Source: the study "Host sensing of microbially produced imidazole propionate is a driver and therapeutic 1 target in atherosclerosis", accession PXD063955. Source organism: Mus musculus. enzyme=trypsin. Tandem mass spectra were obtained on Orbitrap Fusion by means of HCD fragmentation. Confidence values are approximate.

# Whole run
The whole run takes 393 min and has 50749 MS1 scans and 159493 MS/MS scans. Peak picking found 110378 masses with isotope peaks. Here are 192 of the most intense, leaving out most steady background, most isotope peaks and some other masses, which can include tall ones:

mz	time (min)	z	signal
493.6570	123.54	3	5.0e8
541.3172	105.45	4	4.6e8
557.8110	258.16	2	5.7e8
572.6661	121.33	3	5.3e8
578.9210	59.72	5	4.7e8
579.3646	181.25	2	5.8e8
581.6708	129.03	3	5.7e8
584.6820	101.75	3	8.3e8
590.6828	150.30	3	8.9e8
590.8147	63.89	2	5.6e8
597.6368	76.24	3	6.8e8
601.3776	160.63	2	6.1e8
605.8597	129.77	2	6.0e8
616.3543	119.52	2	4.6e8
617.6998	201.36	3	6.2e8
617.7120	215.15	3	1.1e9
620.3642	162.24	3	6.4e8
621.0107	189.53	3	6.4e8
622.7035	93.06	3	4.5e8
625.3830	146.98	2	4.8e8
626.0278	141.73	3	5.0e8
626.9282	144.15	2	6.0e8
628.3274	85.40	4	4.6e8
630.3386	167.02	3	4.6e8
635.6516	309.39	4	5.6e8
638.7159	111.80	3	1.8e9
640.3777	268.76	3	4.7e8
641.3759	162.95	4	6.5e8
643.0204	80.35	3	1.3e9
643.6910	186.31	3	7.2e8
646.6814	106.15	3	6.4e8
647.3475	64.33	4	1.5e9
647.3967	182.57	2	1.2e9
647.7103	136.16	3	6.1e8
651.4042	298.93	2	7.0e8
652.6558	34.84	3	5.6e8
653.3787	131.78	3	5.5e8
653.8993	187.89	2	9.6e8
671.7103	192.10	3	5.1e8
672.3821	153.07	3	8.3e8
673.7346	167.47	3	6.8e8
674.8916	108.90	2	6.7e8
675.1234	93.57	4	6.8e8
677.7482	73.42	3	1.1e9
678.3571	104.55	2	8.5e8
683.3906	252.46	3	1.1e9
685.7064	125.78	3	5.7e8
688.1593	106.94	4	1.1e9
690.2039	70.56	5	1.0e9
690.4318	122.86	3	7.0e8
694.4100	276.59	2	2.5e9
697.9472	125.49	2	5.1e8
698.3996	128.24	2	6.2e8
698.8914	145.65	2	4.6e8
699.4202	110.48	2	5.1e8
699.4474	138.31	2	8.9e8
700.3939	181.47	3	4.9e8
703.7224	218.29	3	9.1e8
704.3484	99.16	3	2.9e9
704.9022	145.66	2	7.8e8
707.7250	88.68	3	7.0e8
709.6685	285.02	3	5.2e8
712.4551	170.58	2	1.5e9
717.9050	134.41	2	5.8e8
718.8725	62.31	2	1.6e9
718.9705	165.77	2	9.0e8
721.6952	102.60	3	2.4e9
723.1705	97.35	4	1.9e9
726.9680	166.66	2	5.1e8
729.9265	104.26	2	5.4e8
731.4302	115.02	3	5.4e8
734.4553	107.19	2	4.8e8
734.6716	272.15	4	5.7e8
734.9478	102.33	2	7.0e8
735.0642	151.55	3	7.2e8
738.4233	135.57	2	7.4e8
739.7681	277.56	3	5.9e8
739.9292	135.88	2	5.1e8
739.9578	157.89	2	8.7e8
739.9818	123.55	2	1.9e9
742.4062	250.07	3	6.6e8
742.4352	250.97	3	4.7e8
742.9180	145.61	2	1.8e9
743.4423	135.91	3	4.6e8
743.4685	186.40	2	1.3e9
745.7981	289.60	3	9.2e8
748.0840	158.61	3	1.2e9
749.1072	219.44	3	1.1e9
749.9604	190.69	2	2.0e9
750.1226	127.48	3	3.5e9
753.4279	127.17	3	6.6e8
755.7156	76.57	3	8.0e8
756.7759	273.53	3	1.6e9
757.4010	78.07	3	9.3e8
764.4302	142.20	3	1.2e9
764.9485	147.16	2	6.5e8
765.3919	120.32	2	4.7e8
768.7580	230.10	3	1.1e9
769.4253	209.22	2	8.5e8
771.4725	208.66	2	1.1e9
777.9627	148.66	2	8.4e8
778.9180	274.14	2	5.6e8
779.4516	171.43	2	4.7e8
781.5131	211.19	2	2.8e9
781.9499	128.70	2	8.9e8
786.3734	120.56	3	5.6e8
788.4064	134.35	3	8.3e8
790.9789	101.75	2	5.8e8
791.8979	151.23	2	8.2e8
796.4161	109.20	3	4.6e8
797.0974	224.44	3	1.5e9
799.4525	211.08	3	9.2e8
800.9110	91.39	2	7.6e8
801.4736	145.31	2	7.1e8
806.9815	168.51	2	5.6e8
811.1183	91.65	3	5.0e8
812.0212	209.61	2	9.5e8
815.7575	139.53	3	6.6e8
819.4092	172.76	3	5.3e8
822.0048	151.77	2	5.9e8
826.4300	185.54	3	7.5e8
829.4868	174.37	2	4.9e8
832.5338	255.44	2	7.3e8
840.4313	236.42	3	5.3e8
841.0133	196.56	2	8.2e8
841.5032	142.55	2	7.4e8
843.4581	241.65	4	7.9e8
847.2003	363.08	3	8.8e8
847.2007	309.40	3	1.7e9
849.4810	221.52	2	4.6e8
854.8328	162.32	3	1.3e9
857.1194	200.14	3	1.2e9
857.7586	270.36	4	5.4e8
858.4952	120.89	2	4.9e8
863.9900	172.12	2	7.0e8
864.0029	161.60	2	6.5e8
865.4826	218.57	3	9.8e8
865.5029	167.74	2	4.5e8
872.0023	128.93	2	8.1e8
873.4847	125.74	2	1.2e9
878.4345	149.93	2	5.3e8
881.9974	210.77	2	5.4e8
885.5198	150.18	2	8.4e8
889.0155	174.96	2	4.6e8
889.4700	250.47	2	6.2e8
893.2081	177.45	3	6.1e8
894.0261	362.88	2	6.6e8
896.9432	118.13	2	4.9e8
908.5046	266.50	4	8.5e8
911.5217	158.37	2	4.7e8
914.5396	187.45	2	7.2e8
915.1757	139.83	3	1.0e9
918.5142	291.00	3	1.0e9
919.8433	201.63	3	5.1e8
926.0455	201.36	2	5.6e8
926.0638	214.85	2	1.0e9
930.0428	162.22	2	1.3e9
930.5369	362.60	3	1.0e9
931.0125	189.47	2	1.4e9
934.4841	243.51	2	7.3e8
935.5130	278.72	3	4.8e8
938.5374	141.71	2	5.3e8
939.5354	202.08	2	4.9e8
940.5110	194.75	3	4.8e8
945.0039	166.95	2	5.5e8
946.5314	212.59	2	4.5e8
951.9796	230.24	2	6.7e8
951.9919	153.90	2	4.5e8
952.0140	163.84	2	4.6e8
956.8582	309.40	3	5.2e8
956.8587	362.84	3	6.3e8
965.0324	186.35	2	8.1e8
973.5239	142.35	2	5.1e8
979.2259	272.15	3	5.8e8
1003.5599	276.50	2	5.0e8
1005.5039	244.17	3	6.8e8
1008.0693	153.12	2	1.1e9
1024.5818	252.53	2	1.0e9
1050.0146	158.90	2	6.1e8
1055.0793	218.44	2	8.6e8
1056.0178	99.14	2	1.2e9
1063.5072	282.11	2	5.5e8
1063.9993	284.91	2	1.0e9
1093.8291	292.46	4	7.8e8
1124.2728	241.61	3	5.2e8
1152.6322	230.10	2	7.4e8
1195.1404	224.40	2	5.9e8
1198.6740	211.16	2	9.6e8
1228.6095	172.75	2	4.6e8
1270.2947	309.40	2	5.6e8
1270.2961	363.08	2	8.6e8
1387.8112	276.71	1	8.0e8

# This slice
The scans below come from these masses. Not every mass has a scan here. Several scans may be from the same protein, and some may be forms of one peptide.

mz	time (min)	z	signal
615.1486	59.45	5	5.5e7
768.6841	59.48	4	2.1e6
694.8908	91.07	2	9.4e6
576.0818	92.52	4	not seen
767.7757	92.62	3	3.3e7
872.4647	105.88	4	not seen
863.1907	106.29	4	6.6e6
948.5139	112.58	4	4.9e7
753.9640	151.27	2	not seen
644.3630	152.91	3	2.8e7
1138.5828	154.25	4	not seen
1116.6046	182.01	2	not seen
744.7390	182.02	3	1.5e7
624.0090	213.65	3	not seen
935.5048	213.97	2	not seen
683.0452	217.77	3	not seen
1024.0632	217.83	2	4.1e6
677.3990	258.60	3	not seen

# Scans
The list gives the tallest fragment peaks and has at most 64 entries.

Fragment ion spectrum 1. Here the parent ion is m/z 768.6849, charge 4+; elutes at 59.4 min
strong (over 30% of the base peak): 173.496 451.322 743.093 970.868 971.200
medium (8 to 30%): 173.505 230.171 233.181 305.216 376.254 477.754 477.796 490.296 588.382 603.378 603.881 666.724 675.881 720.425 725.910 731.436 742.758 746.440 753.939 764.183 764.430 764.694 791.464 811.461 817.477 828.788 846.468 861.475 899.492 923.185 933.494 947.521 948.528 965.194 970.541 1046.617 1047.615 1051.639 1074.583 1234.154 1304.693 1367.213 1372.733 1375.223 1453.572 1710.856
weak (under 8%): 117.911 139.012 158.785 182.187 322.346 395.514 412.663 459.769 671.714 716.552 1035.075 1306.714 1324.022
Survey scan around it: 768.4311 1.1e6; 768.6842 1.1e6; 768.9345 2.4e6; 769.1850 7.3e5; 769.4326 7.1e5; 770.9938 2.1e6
Call: [TMTpro]-ANIQDVEK[TMTpro]DEDGK[TMTpro]EHK[TMTpro]
Confidence: very high, 99%
Assigned peaks: {"tag ion": 305.216, "b1": 376.254, "y1": 451.322, "b2": 490.296, "y2": 588.382, "b3": 603.378, "y5++": 603.881, "y9+++": 666.724, "y7++": 725.910, "b4": 731.436, "y11+++": 742.758, "y11+++ 13C": 743.093, "b8++": 753.939, "precursor-H2O++++": 764.183, "precursor-NH3++++": 764.430, "b9++": 811.461, "b14+++": 828.788, "b5": 846.468, "y14+++": 861.475, "y15+++": 899.492, "b11++": 933.494, "b7": 1074.583, "b14-NH3++": 1234.154}

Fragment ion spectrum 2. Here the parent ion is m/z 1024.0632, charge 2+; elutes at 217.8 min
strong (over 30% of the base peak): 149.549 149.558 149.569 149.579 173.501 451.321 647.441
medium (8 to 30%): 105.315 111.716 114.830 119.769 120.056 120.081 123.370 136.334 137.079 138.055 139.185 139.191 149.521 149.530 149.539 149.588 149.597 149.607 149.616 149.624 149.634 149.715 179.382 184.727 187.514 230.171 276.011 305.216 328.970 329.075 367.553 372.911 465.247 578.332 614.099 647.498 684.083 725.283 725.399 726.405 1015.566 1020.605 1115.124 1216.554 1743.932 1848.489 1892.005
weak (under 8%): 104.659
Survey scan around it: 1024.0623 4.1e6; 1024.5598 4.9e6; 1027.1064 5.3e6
Call: [TMTpro]-C[Carbamidomethyl]LFASGSPFEPVK[TMTpro]
Confidence: very high, 99%
Assigned peaks: {"imm. F": 120.081, "tag ion": 305.216, "y1": 451.321, "b1": 465.247, "b2": 578.332, "y3": 647.441, "b3": 725.399, "y11-H2O++": 726.405, "y6": 1020.605}

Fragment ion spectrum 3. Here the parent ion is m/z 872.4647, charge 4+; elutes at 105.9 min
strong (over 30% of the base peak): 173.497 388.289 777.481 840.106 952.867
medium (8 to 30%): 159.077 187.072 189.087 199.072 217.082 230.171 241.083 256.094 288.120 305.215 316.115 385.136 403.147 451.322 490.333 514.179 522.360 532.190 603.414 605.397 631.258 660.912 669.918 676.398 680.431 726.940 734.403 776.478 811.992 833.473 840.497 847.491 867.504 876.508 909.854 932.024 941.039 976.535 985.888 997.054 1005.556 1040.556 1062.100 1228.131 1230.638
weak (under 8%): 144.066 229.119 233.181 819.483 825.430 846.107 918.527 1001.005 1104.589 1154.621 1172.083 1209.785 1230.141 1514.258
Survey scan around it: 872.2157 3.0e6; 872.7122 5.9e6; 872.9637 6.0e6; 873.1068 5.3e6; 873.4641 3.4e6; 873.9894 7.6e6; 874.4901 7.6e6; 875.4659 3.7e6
Call: DTGEEVEDGK[TMTpro]IEEEGLNEK[TMTpro]PGTAK[TMTpro]
Confidence: very high, 99%
Assigned peaks: {"int(TG)": 159.077, "int(GE)": 187.072, "a2": 189.087, "b2-H2O": 199.072, "b2": 217.082, "int(EV)": 229.119, "b3-H2O": 256.094, "int(TGE)": 288.120, "tag ion": 305.215, "int(GEE)": 316.115, "b4-H2O": 385.136, "b4": 403.147, "y1": 451.322, "int(GK[TMTpro])": 490.333, "b5-H2O": 514.179, "y2": 522.360, "b5": 532.190, "int(GK[TMTpro]I)": 603.414, "y6++": 605.397, "b6": 631.258, "y7-H2O++": 660.912, "y7++": 669.918, "int(NEK[TMTpro])": 676.398, "y4": 680.431, "y8++": 726.940, "int(EDGK[TMTpro])": 734.403, "y5": 777.481, "y10++": 811.992, "y11-H2O++": 867.504, "y11++": 876.508, "y17+++": 909.854, "y12-H2O++": 932.024, "y12++": 941.039, "y18+++": 952.867, "y19+++": 985.888, "y13++": 1005.556, "y14++": 1062.100, "y6": 1209.785}

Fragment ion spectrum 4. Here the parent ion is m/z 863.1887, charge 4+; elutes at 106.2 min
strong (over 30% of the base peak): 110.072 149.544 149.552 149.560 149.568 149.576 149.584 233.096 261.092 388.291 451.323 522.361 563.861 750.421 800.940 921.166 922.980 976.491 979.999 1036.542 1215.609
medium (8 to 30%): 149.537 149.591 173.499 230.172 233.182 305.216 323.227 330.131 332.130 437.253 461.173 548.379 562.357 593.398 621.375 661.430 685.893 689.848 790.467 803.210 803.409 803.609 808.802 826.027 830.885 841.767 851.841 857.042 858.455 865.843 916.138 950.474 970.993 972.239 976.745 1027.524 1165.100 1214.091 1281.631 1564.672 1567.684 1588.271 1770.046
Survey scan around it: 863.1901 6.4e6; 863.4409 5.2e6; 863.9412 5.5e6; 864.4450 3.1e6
Call: MEAEEVK[TMTpro]EQINEDTEEDGGEK[TMTpro]K[TMTpro]
Confidence: very high, 99%
Assigned peaks: {"a2": 233.096, "b2": 261.092, "tag ion": 305.216, "int(EAE)": 330.131, "b3": 332.130, "y1": 451.323, "b4": 461.173, "y5++": 563.861, "y6++": 621.375, "y7++": 685.893, "b9++": 689.848, "y8++": 750.421, "int(EEVK[TMTpro])": 790.467, "y9++": 800.940, "b11++": 803.409, "y10++": 858.455, "y16+++": 921.166, "y11++": 922.980, "y12-H2O++": 970.993, "y12++": 979.999, "y13++": 1036.542, "y15++": 1165.100}

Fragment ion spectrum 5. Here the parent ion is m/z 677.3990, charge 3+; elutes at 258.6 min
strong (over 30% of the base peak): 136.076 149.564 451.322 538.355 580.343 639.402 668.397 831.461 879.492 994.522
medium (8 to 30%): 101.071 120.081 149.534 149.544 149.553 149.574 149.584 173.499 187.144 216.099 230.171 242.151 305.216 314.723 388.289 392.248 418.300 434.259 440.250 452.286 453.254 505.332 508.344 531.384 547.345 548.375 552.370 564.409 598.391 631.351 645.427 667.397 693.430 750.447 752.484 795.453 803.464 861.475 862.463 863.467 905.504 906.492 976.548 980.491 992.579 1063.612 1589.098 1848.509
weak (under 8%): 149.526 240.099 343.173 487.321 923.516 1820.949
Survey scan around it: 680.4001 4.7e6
Call: [TMTpro]-FQIGELANTLTSK[TMTpro]
Confidence: very high, 99%
Assigned peaks: {"imm. Q": 101.071, "imm. F": 120.081, "tag ion": 305.216, "y1": 451.322, "b1": 452.286, "y2": 538.355, "b2": 580.343, "y3": 639.402, "b3": 693.430, "b4": 750.447, "y4": 752.484, "b5-H2O": 861.475, "b5-NH3": 862.463, "b5": 879.492, "b6": 992.579, "b7": 1063.612}

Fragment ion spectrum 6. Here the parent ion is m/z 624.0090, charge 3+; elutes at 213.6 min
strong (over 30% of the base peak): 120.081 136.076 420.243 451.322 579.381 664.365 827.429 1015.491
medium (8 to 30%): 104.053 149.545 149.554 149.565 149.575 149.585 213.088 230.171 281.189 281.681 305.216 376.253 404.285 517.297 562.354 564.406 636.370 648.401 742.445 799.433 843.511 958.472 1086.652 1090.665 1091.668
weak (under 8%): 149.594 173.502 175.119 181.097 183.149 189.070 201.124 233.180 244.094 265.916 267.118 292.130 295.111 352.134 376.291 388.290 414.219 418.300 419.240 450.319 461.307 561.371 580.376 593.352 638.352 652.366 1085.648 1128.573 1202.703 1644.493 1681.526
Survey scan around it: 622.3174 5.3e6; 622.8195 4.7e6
Call: [TMTpro]-DPFYMGLYQK[TMTpro]
Confidence: very high, 99%
Assigned peaks: {"imm. M": 104.053, "imm. F": 120.081, "imm. Y": 136.076, "int(MG)": 189.070, "int(YM-CO)": 267.118, "y2-NH3++": 281.681, "int(YQ)": 292.130, "int(YM)": 295.111, "tag ion": 305.216, "int(YMG)": 352.134, "b1": 420.243, "y1": 451.322, "b2": 517.297, "y2-H2O": 561.371, "y2-NH3": 562.354, "y2": 579.381, "a3": 636.370, "b3": 664.365, "y3": 742.445, "a4": 799.433, "b4": 827.429, "b5": 958.472, "b6": 1015.491, "b7": 1128.573}

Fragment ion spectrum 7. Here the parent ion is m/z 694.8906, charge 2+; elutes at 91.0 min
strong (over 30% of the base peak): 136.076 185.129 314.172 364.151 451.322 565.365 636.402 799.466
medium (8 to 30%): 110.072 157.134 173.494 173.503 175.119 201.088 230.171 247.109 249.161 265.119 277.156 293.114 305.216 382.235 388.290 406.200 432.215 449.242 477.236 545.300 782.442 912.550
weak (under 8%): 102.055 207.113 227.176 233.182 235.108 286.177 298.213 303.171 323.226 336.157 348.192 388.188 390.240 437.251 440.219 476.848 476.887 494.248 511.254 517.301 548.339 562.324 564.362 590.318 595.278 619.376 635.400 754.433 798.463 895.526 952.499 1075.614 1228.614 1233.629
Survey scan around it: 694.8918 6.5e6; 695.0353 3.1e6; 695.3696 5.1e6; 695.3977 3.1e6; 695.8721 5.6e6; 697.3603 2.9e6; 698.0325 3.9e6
Call: LAEYLYANK[TMTpro]
Confidence: very high, 99%
Assigned peaks: {"imm. E": 102.055, "imm. Y": 136.076, "a2": 157.134, "b2": 185.129, "int(AE)": 201.088, "int(YA-CO)": 207.113, "int(YA)": 235.108, "int(YL-CO)": 249.161, "int(EY-CO)": 265.119, "int(YL)": 277.156, "a3": 286.177, "int(EY)": 293.114, "tag ion": 305.216, "b3": 314.172, "int(LYA)": 348.192, "int(AEY)": 364.151, "int(EYL-H2O)": 388.188, "int(EYL)": 406.200, "int(YLY)": 440.219, "a4": 449.242, "y1": 451.322, "b4": 477.236, "int(YLYA)": 511.254, "y2-NH3": 548.339, "a5": 562.324, "y2": 565.365, "b5": 590.318, "y3-NH3": 619.376, "y3": 636.402, "y4-NH3": 782.442, "y4": 799.466, "y5-NH3": 895.526, "y5": 912.550, "y6": 1075.614}

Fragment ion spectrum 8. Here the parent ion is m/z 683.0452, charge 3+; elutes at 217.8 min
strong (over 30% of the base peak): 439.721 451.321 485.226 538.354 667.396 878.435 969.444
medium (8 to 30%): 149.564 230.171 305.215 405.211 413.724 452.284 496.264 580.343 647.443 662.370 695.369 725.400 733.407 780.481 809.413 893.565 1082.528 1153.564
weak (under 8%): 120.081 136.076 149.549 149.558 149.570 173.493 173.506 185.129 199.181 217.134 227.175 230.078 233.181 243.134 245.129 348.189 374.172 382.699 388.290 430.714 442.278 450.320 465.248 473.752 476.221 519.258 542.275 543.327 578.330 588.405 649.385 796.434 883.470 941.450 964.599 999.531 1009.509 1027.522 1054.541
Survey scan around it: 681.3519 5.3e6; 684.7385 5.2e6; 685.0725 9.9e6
Same neutral mass as scan 2, in a different charge state and at about the same time. Recurring here: that scan's b1, b2, b3, y1 and y3.
Call: [TMTpro]-C[Carbamidomethyl]LFASGSPFEPVK[TMTpro]
Confidence: high, 90%
Assigned peaks: {"imm. F": 120.081, "tag ion": 305.215, "y1": 451.321, "b1": 465.248, "b2": 578.330, "y3": 647.443, "b3": 725.400, "b4": 796.434, "b5": 883.470, "a7": 999.531, "b7-H2O": 1009.509, "b7": 1027.522}
Probable co-eluting peptide: [TMTpro]-FQDNC[Carbamidomethyl]LALLESK[TMTpro] [z=3] - y2 538.354, b2 580.343, y3 667.396, b3 695.369, y4 780.481, b4 809.413, y5 893.565, y6 964.599, b5 969.444, b6 1082.528, b7 1153.564

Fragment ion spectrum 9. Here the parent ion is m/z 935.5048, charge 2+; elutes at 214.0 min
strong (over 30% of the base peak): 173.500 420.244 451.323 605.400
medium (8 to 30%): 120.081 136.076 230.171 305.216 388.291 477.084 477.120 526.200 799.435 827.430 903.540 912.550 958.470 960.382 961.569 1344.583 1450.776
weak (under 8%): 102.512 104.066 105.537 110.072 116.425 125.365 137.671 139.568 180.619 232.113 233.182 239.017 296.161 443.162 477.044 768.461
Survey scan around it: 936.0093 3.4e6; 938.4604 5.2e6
The same neutral mass as scan 6, at another charge and at about the same time. Recurring here: scan 6's b1, b4, b5 and y1.
Call: [TMTpro]-DPFYMGLYQK[TMTpro]
Confidence: high, 90%
Assigned peaks: {"imm. F": 120.081, "imm. Y": 136.076, "tag ion": 305.216, "b1": 420.244, "y1": 451.323, "a4": 799.435, "b4": 827.430, "y5": 912.550, "b5": 958.470, "y9": 1450.776}

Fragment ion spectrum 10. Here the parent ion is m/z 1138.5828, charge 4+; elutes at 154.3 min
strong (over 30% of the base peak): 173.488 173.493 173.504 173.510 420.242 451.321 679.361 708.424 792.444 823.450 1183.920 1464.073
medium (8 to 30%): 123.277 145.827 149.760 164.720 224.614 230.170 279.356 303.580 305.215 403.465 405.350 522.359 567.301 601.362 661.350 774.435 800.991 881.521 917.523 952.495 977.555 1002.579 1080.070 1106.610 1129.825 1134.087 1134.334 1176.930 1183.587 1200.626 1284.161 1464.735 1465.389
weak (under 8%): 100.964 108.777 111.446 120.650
Call: [TMTpro]-DASTIPIPETK[TMTpro]PEDVK[TMTpro]DEC[Carbamidomethyl]NMENAEN[Deamidated]GEAK[TMTpro] via the M+2 peak
Confidence: high, 90%
Assigned peaks: {"tag ion": 305.215, "b1": 420.242, "y1": 451.321, "y2": 522.359, "b4-H2O": 661.350, "b4": 679.361, "y4": 708.424, "b5-H2O": 774.435, "b5": 792.444, "y5": 823.450, "b11++": 881.521, "y6": 952.495, "b7": 1002.579}

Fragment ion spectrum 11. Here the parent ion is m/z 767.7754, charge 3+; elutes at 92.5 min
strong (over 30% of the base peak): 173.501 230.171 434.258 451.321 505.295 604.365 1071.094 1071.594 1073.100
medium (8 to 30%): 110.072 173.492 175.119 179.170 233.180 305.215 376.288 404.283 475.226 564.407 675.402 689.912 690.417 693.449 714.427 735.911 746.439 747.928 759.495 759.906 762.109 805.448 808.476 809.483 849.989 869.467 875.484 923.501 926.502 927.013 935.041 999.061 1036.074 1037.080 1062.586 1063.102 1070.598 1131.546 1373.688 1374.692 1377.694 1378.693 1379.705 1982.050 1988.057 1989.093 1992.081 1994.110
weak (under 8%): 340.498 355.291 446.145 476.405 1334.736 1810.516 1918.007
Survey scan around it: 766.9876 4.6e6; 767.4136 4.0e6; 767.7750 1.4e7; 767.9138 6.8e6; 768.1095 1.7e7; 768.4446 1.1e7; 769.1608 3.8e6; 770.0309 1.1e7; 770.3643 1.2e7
Call: [TMTpro]-EAVAAEAK[TMTpro]DDELK[TMTpro]
Confidence: very high, 99%
Assigned peaks: {"tag ion": 305.215, "b1": 434.258, "y1": 451.321, "b2": 505.295, "y2": 564.407, "b3": 604.365, "b4": 675.402, "b8++": 689.912, "b8++ 13C": 690.417, "y3": 693.449, "b5": 746.439, "precursor-NH3+++": 762.109, "y9-NH3++": 805.448, "y4": 808.476, "b11++": 869.467, "b6": 875.484, "y5": 923.501}

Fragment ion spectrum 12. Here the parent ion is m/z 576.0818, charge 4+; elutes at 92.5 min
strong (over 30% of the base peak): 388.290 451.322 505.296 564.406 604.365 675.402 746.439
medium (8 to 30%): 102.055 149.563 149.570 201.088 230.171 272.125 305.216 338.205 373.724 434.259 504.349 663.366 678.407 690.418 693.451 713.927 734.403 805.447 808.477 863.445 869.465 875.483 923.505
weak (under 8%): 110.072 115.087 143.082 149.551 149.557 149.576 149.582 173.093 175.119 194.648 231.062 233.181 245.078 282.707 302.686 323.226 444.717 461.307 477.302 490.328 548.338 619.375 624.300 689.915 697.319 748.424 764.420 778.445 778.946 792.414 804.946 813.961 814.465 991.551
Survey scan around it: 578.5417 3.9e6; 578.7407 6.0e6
The same neutral mass as scan 11, in a different charge state and at about the same time. The peaks in common include scan 11's b6, b8++, b11++, y1, y2, y3, y4 and y5.
Call: [TMTpro]-EAVAAEAK[TMTpro]DDELK[TMTpro]
Confidence: very high, 99%
Assigned peaks: {"imm. E": 102.055, "int(AA-CO)": 115.087, "int(AA)": 143.082, "int(AE-CO)": 173.093, "int(AE)": 201.088, "int(DD)": 231.062, "int(DE)": 245.078, "int(AAE)": 272.125, "y2++": 282.707, "tag ion": 305.216, "b1": 434.259, "y1": 451.322, "a2": 477.302, "int(AK[TMTpro])": 504.349, "b2": 505.296, "int(K[TMTpro]D)": 548.338, "y2": 564.406, "b3": 604.365, "int(AK[TMTpro]D)": 619.375, "int(K[TMTpro]DD)": 663.366, "b4": 675.402, "y6++": 678.407, "b8++": 689.915, "y3": 693.451, "y7++": 713.927, "int(AK[TMTpro]DD)": 734.403, "b5": 746.439, "int(EAK[TMTpro]D)": 748.424, "y8++": 778.445, "y8++ 13C": 778.946, "int(K[TMTpro]DDE)": 792.414, "b10++": 804.946, "y9-NH3++": 805.447, "y4": 808.477, "y9++": 813.961, "y9++ 13C": 814.465, "b11++": 869.465, "b6": 875.483, "y5": 923.505}

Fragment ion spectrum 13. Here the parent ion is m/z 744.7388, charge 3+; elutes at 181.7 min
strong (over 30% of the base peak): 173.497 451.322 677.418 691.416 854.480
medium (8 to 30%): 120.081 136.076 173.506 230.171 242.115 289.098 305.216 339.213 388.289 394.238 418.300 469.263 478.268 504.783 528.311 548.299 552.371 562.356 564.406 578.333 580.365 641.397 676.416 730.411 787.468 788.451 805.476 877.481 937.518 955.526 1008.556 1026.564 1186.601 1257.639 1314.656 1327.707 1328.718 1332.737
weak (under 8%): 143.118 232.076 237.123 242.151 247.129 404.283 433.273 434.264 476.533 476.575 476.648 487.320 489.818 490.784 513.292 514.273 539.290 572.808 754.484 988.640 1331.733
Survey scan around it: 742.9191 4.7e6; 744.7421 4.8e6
Call: [TMTpro]-LC[Carbamidomethyl]LYTAC[Carbamidomethyl]AGIQPEK[TMTpro]
Confidence: very high, 99%
Assigned peaks: {"imm. Y": 136.076, "int(AC[Carbamidomethyl])": 232.076, "int(IQ)": 242.151, "int(C[Carbamidomethyl]AG)": 289.098, "tag ion": 305.216, "y3++": 339.213, "y4-H2O++": 394.238, "b1": 418.300, "y1": 451.322, "y2-H2O": 562.356, "b2": 578.333, "y2": 580.365, "y3": 677.418, "b3": 691.416, "y4-H2O": 787.468, "y4-NH3": 788.451, "y4": 805.476, "b4": 854.480, "b5-H2O": 937.518, "b5": 955.526, "b6-H2O": 1008.556, "b6": 1026.564, "b7": 1186.601, "b8": 1257.639, "b9": 1314.656}

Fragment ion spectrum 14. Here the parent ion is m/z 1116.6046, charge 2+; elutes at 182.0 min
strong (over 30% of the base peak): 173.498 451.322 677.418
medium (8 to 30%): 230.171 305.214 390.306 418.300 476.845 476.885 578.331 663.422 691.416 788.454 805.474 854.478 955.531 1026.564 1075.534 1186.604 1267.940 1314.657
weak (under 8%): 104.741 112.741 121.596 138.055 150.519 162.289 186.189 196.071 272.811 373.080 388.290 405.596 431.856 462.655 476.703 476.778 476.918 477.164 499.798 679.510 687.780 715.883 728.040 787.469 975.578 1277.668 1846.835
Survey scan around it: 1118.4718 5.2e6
The same neutral mass as scan 13, at another charge and at about the same time. Recurring here: that scan's b4, b5, b6, b7, b9, y1, y3 and y4.
Call: [TMTpro]-LC[Carbamidomethyl]LYTAC[Carbamidomethyl]AGIQPEK[TMTpro]
Confidence: very high, 99%
Assigned peaks: {"tag ion": 305.214, "a1": 390.306, "b1": 418.300, "y1": 451.322, "b2": 578.331, "a3": 663.422, "y3": 677.418, "b3": 691.416, "y4-H2O": 787.469, "y4-NH3": 788.454, "y4": 805.474, "b4": 854.478, "b5": 955.531, "y6": 975.578, "b6": 1026.564, "b7": 1186.604, "b9": 1314.657}

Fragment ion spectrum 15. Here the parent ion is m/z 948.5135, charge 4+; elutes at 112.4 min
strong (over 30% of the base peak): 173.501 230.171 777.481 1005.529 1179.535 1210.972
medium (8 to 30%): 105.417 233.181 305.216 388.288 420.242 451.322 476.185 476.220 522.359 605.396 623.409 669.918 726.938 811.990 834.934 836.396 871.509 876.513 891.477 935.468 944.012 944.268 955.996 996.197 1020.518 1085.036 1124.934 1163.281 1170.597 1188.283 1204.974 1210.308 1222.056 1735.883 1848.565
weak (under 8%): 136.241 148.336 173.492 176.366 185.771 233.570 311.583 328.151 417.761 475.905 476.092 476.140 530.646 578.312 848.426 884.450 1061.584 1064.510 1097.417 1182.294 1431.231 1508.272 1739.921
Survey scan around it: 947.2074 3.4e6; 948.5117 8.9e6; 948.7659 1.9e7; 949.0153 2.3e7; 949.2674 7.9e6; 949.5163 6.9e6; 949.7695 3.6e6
Compared with scan 3, this peptide measures about 304.20 Da heavier. Shared peaks include that scan's y1, y2, y5, y6++, y7++, y8++, y10++ and y11++. Moved by the same mass: scan 3's b5 to 836.396, b6 to 935.468.
Call: [TMTpro]-DTGEEVEDGK[TMTpro]IEEEGLNEK[TMTpro]PGTAK[TMTpro]
Confidence: very high, 99%
Assigned peaks: {"tag ion": 305.216, "b1": 420.242, "y1": 451.322, "y2": 522.359, "b3": 578.312, "y6++": 605.396, "y3": 623.409, "y7++": 669.918, "y8++": 726.938, "y5": 777.481, "y10++": 811.990, "b10++": 834.934, "b5": 836.396, "y16+++": 871.509, "y11++": 876.513, "b11++": 891.477, "b6": 935.468, "precursor-H2O++++": 944.012, "precursor-NH3++++": 944.268, "b12++": 955.996, "b19+++": 1005.529, "b13++": 1020.518, "b7": 1064.510, "b14++": 1085.036, "b8": 1179.535}

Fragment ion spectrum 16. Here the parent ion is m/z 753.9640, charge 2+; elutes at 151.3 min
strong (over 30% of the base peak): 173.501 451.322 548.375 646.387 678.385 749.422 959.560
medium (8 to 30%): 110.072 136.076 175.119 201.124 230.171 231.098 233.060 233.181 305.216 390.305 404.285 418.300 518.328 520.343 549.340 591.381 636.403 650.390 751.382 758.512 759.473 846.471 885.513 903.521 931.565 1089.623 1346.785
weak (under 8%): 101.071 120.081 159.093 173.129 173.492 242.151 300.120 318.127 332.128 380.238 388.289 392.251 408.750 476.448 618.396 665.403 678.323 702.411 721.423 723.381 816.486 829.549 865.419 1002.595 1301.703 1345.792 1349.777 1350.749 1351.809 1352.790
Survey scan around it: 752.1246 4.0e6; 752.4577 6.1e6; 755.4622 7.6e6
Call: [TMTpro]-IMEAPIPK[TMTpro]
Confidence: very high, 99%
Assigned peaks: {"tag ion": 305.216, "int(MEA)": 332.128, "a1": 390.305, "b1": 418.300, "y1": 451.322, "y2": 548.375, "b2": 549.340, "a3": 650.390, "b3": 678.385, "a4": 721.423, "b4": 749.422, "y4": 758.512, "y5": 829.549, "b5": 846.471, "a6": 931.565, "b6": 959.560}

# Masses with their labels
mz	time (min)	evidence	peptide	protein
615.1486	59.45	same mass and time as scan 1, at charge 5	[TMTpro]-ANIQDVEK[TMTpro]DEDGK[TMTpro]EHK[TMTpro]	Hmgn5
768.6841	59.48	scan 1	[TMTpro]-ANIQDVEK[TMTpro]DEDGK[TMTpro]EHK[TMTpro]	Hmgn5
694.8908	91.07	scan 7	LAEYLYANK[TMTpro]	Me2
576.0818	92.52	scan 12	[TMTpro]-EAVAAEAK[TMTpro]DDELK[TMTpro]	Hmgn5
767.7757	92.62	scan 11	[TMTpro]-EAVAAEAK[TMTpro]DDELK[TMTpro]	Hmgn5
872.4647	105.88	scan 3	DTGEEVEDGK[TMTpro]IEEEGLNEK[TMTpro]PGTAK[TMTpro]	Hmgn5
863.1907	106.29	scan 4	MEAEEVK[TMTpro]EQINEDTEEDGGEK[TMTpro]K[TMTpro]	Hmgn5
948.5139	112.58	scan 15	[TMTpro]-DTGEEVEDGK[TMTpro]IEEEGLNEK[TMTpro]PGTAK[TMTpro]	Hmgn5
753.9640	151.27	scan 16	[TMTpro]-IMEAPIPK[TMTpro]	Hmgn5
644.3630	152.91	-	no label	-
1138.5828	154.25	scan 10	[TMTpro]-DASTIPIPETK[TMTpro]PEDVK[TMTpro]DEC[Carbamidomethyl]NMENAEN[Deamidated]GEAK[TMTpro] via the M+2 peak	Hmgn5
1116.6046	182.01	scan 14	[TMTpro]-LC[Carbamidomethyl]LYTAC[Carbamidomethyl]AGIQPEK[TMTpro]	Me2
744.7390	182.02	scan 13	[TMTpro]-LC[Carbamidomethyl]LYTAC[Carbamidomethyl]AGIQPEK[TMTpro]	Me2
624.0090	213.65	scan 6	[TMTpro]-DPFYMGLYQK[TMTpro]	Me2
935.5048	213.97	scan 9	[TMTpro]-DPFYMGLYQK[TMTpro]	Me2
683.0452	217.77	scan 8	[TMTpro]-C[Carbamidomethyl]LFASGSPFEPVK[TMTpro]	Me2
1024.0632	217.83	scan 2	[TMTpro]-C[Carbamidomethyl]LFASGSPFEPVK[TMTpro]	Me2
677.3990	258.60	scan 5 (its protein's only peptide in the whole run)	[TMTpro]-FQIGELANTLTSK[TMTpro]	Fnbp4 (rests on one peptide)

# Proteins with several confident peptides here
- Scans 1, 3, 4, 10, 11, 12, 15 and 16: 6 peptides of High mobility group nucleosome-binding domain-containing protein 5 (Hmgn5, Q9JL35). These scans cover residues 54-166 of its 406 residues.
- Scans 2, 6, 7, 8, 9, 13 and 14: 4 peptides of NAD-dependent malic enzyme, mitochondrial (Me2, Q99KE1). These scans cover residues 184-197, 215-224, 441-453 and 530-538 of its 589 residues.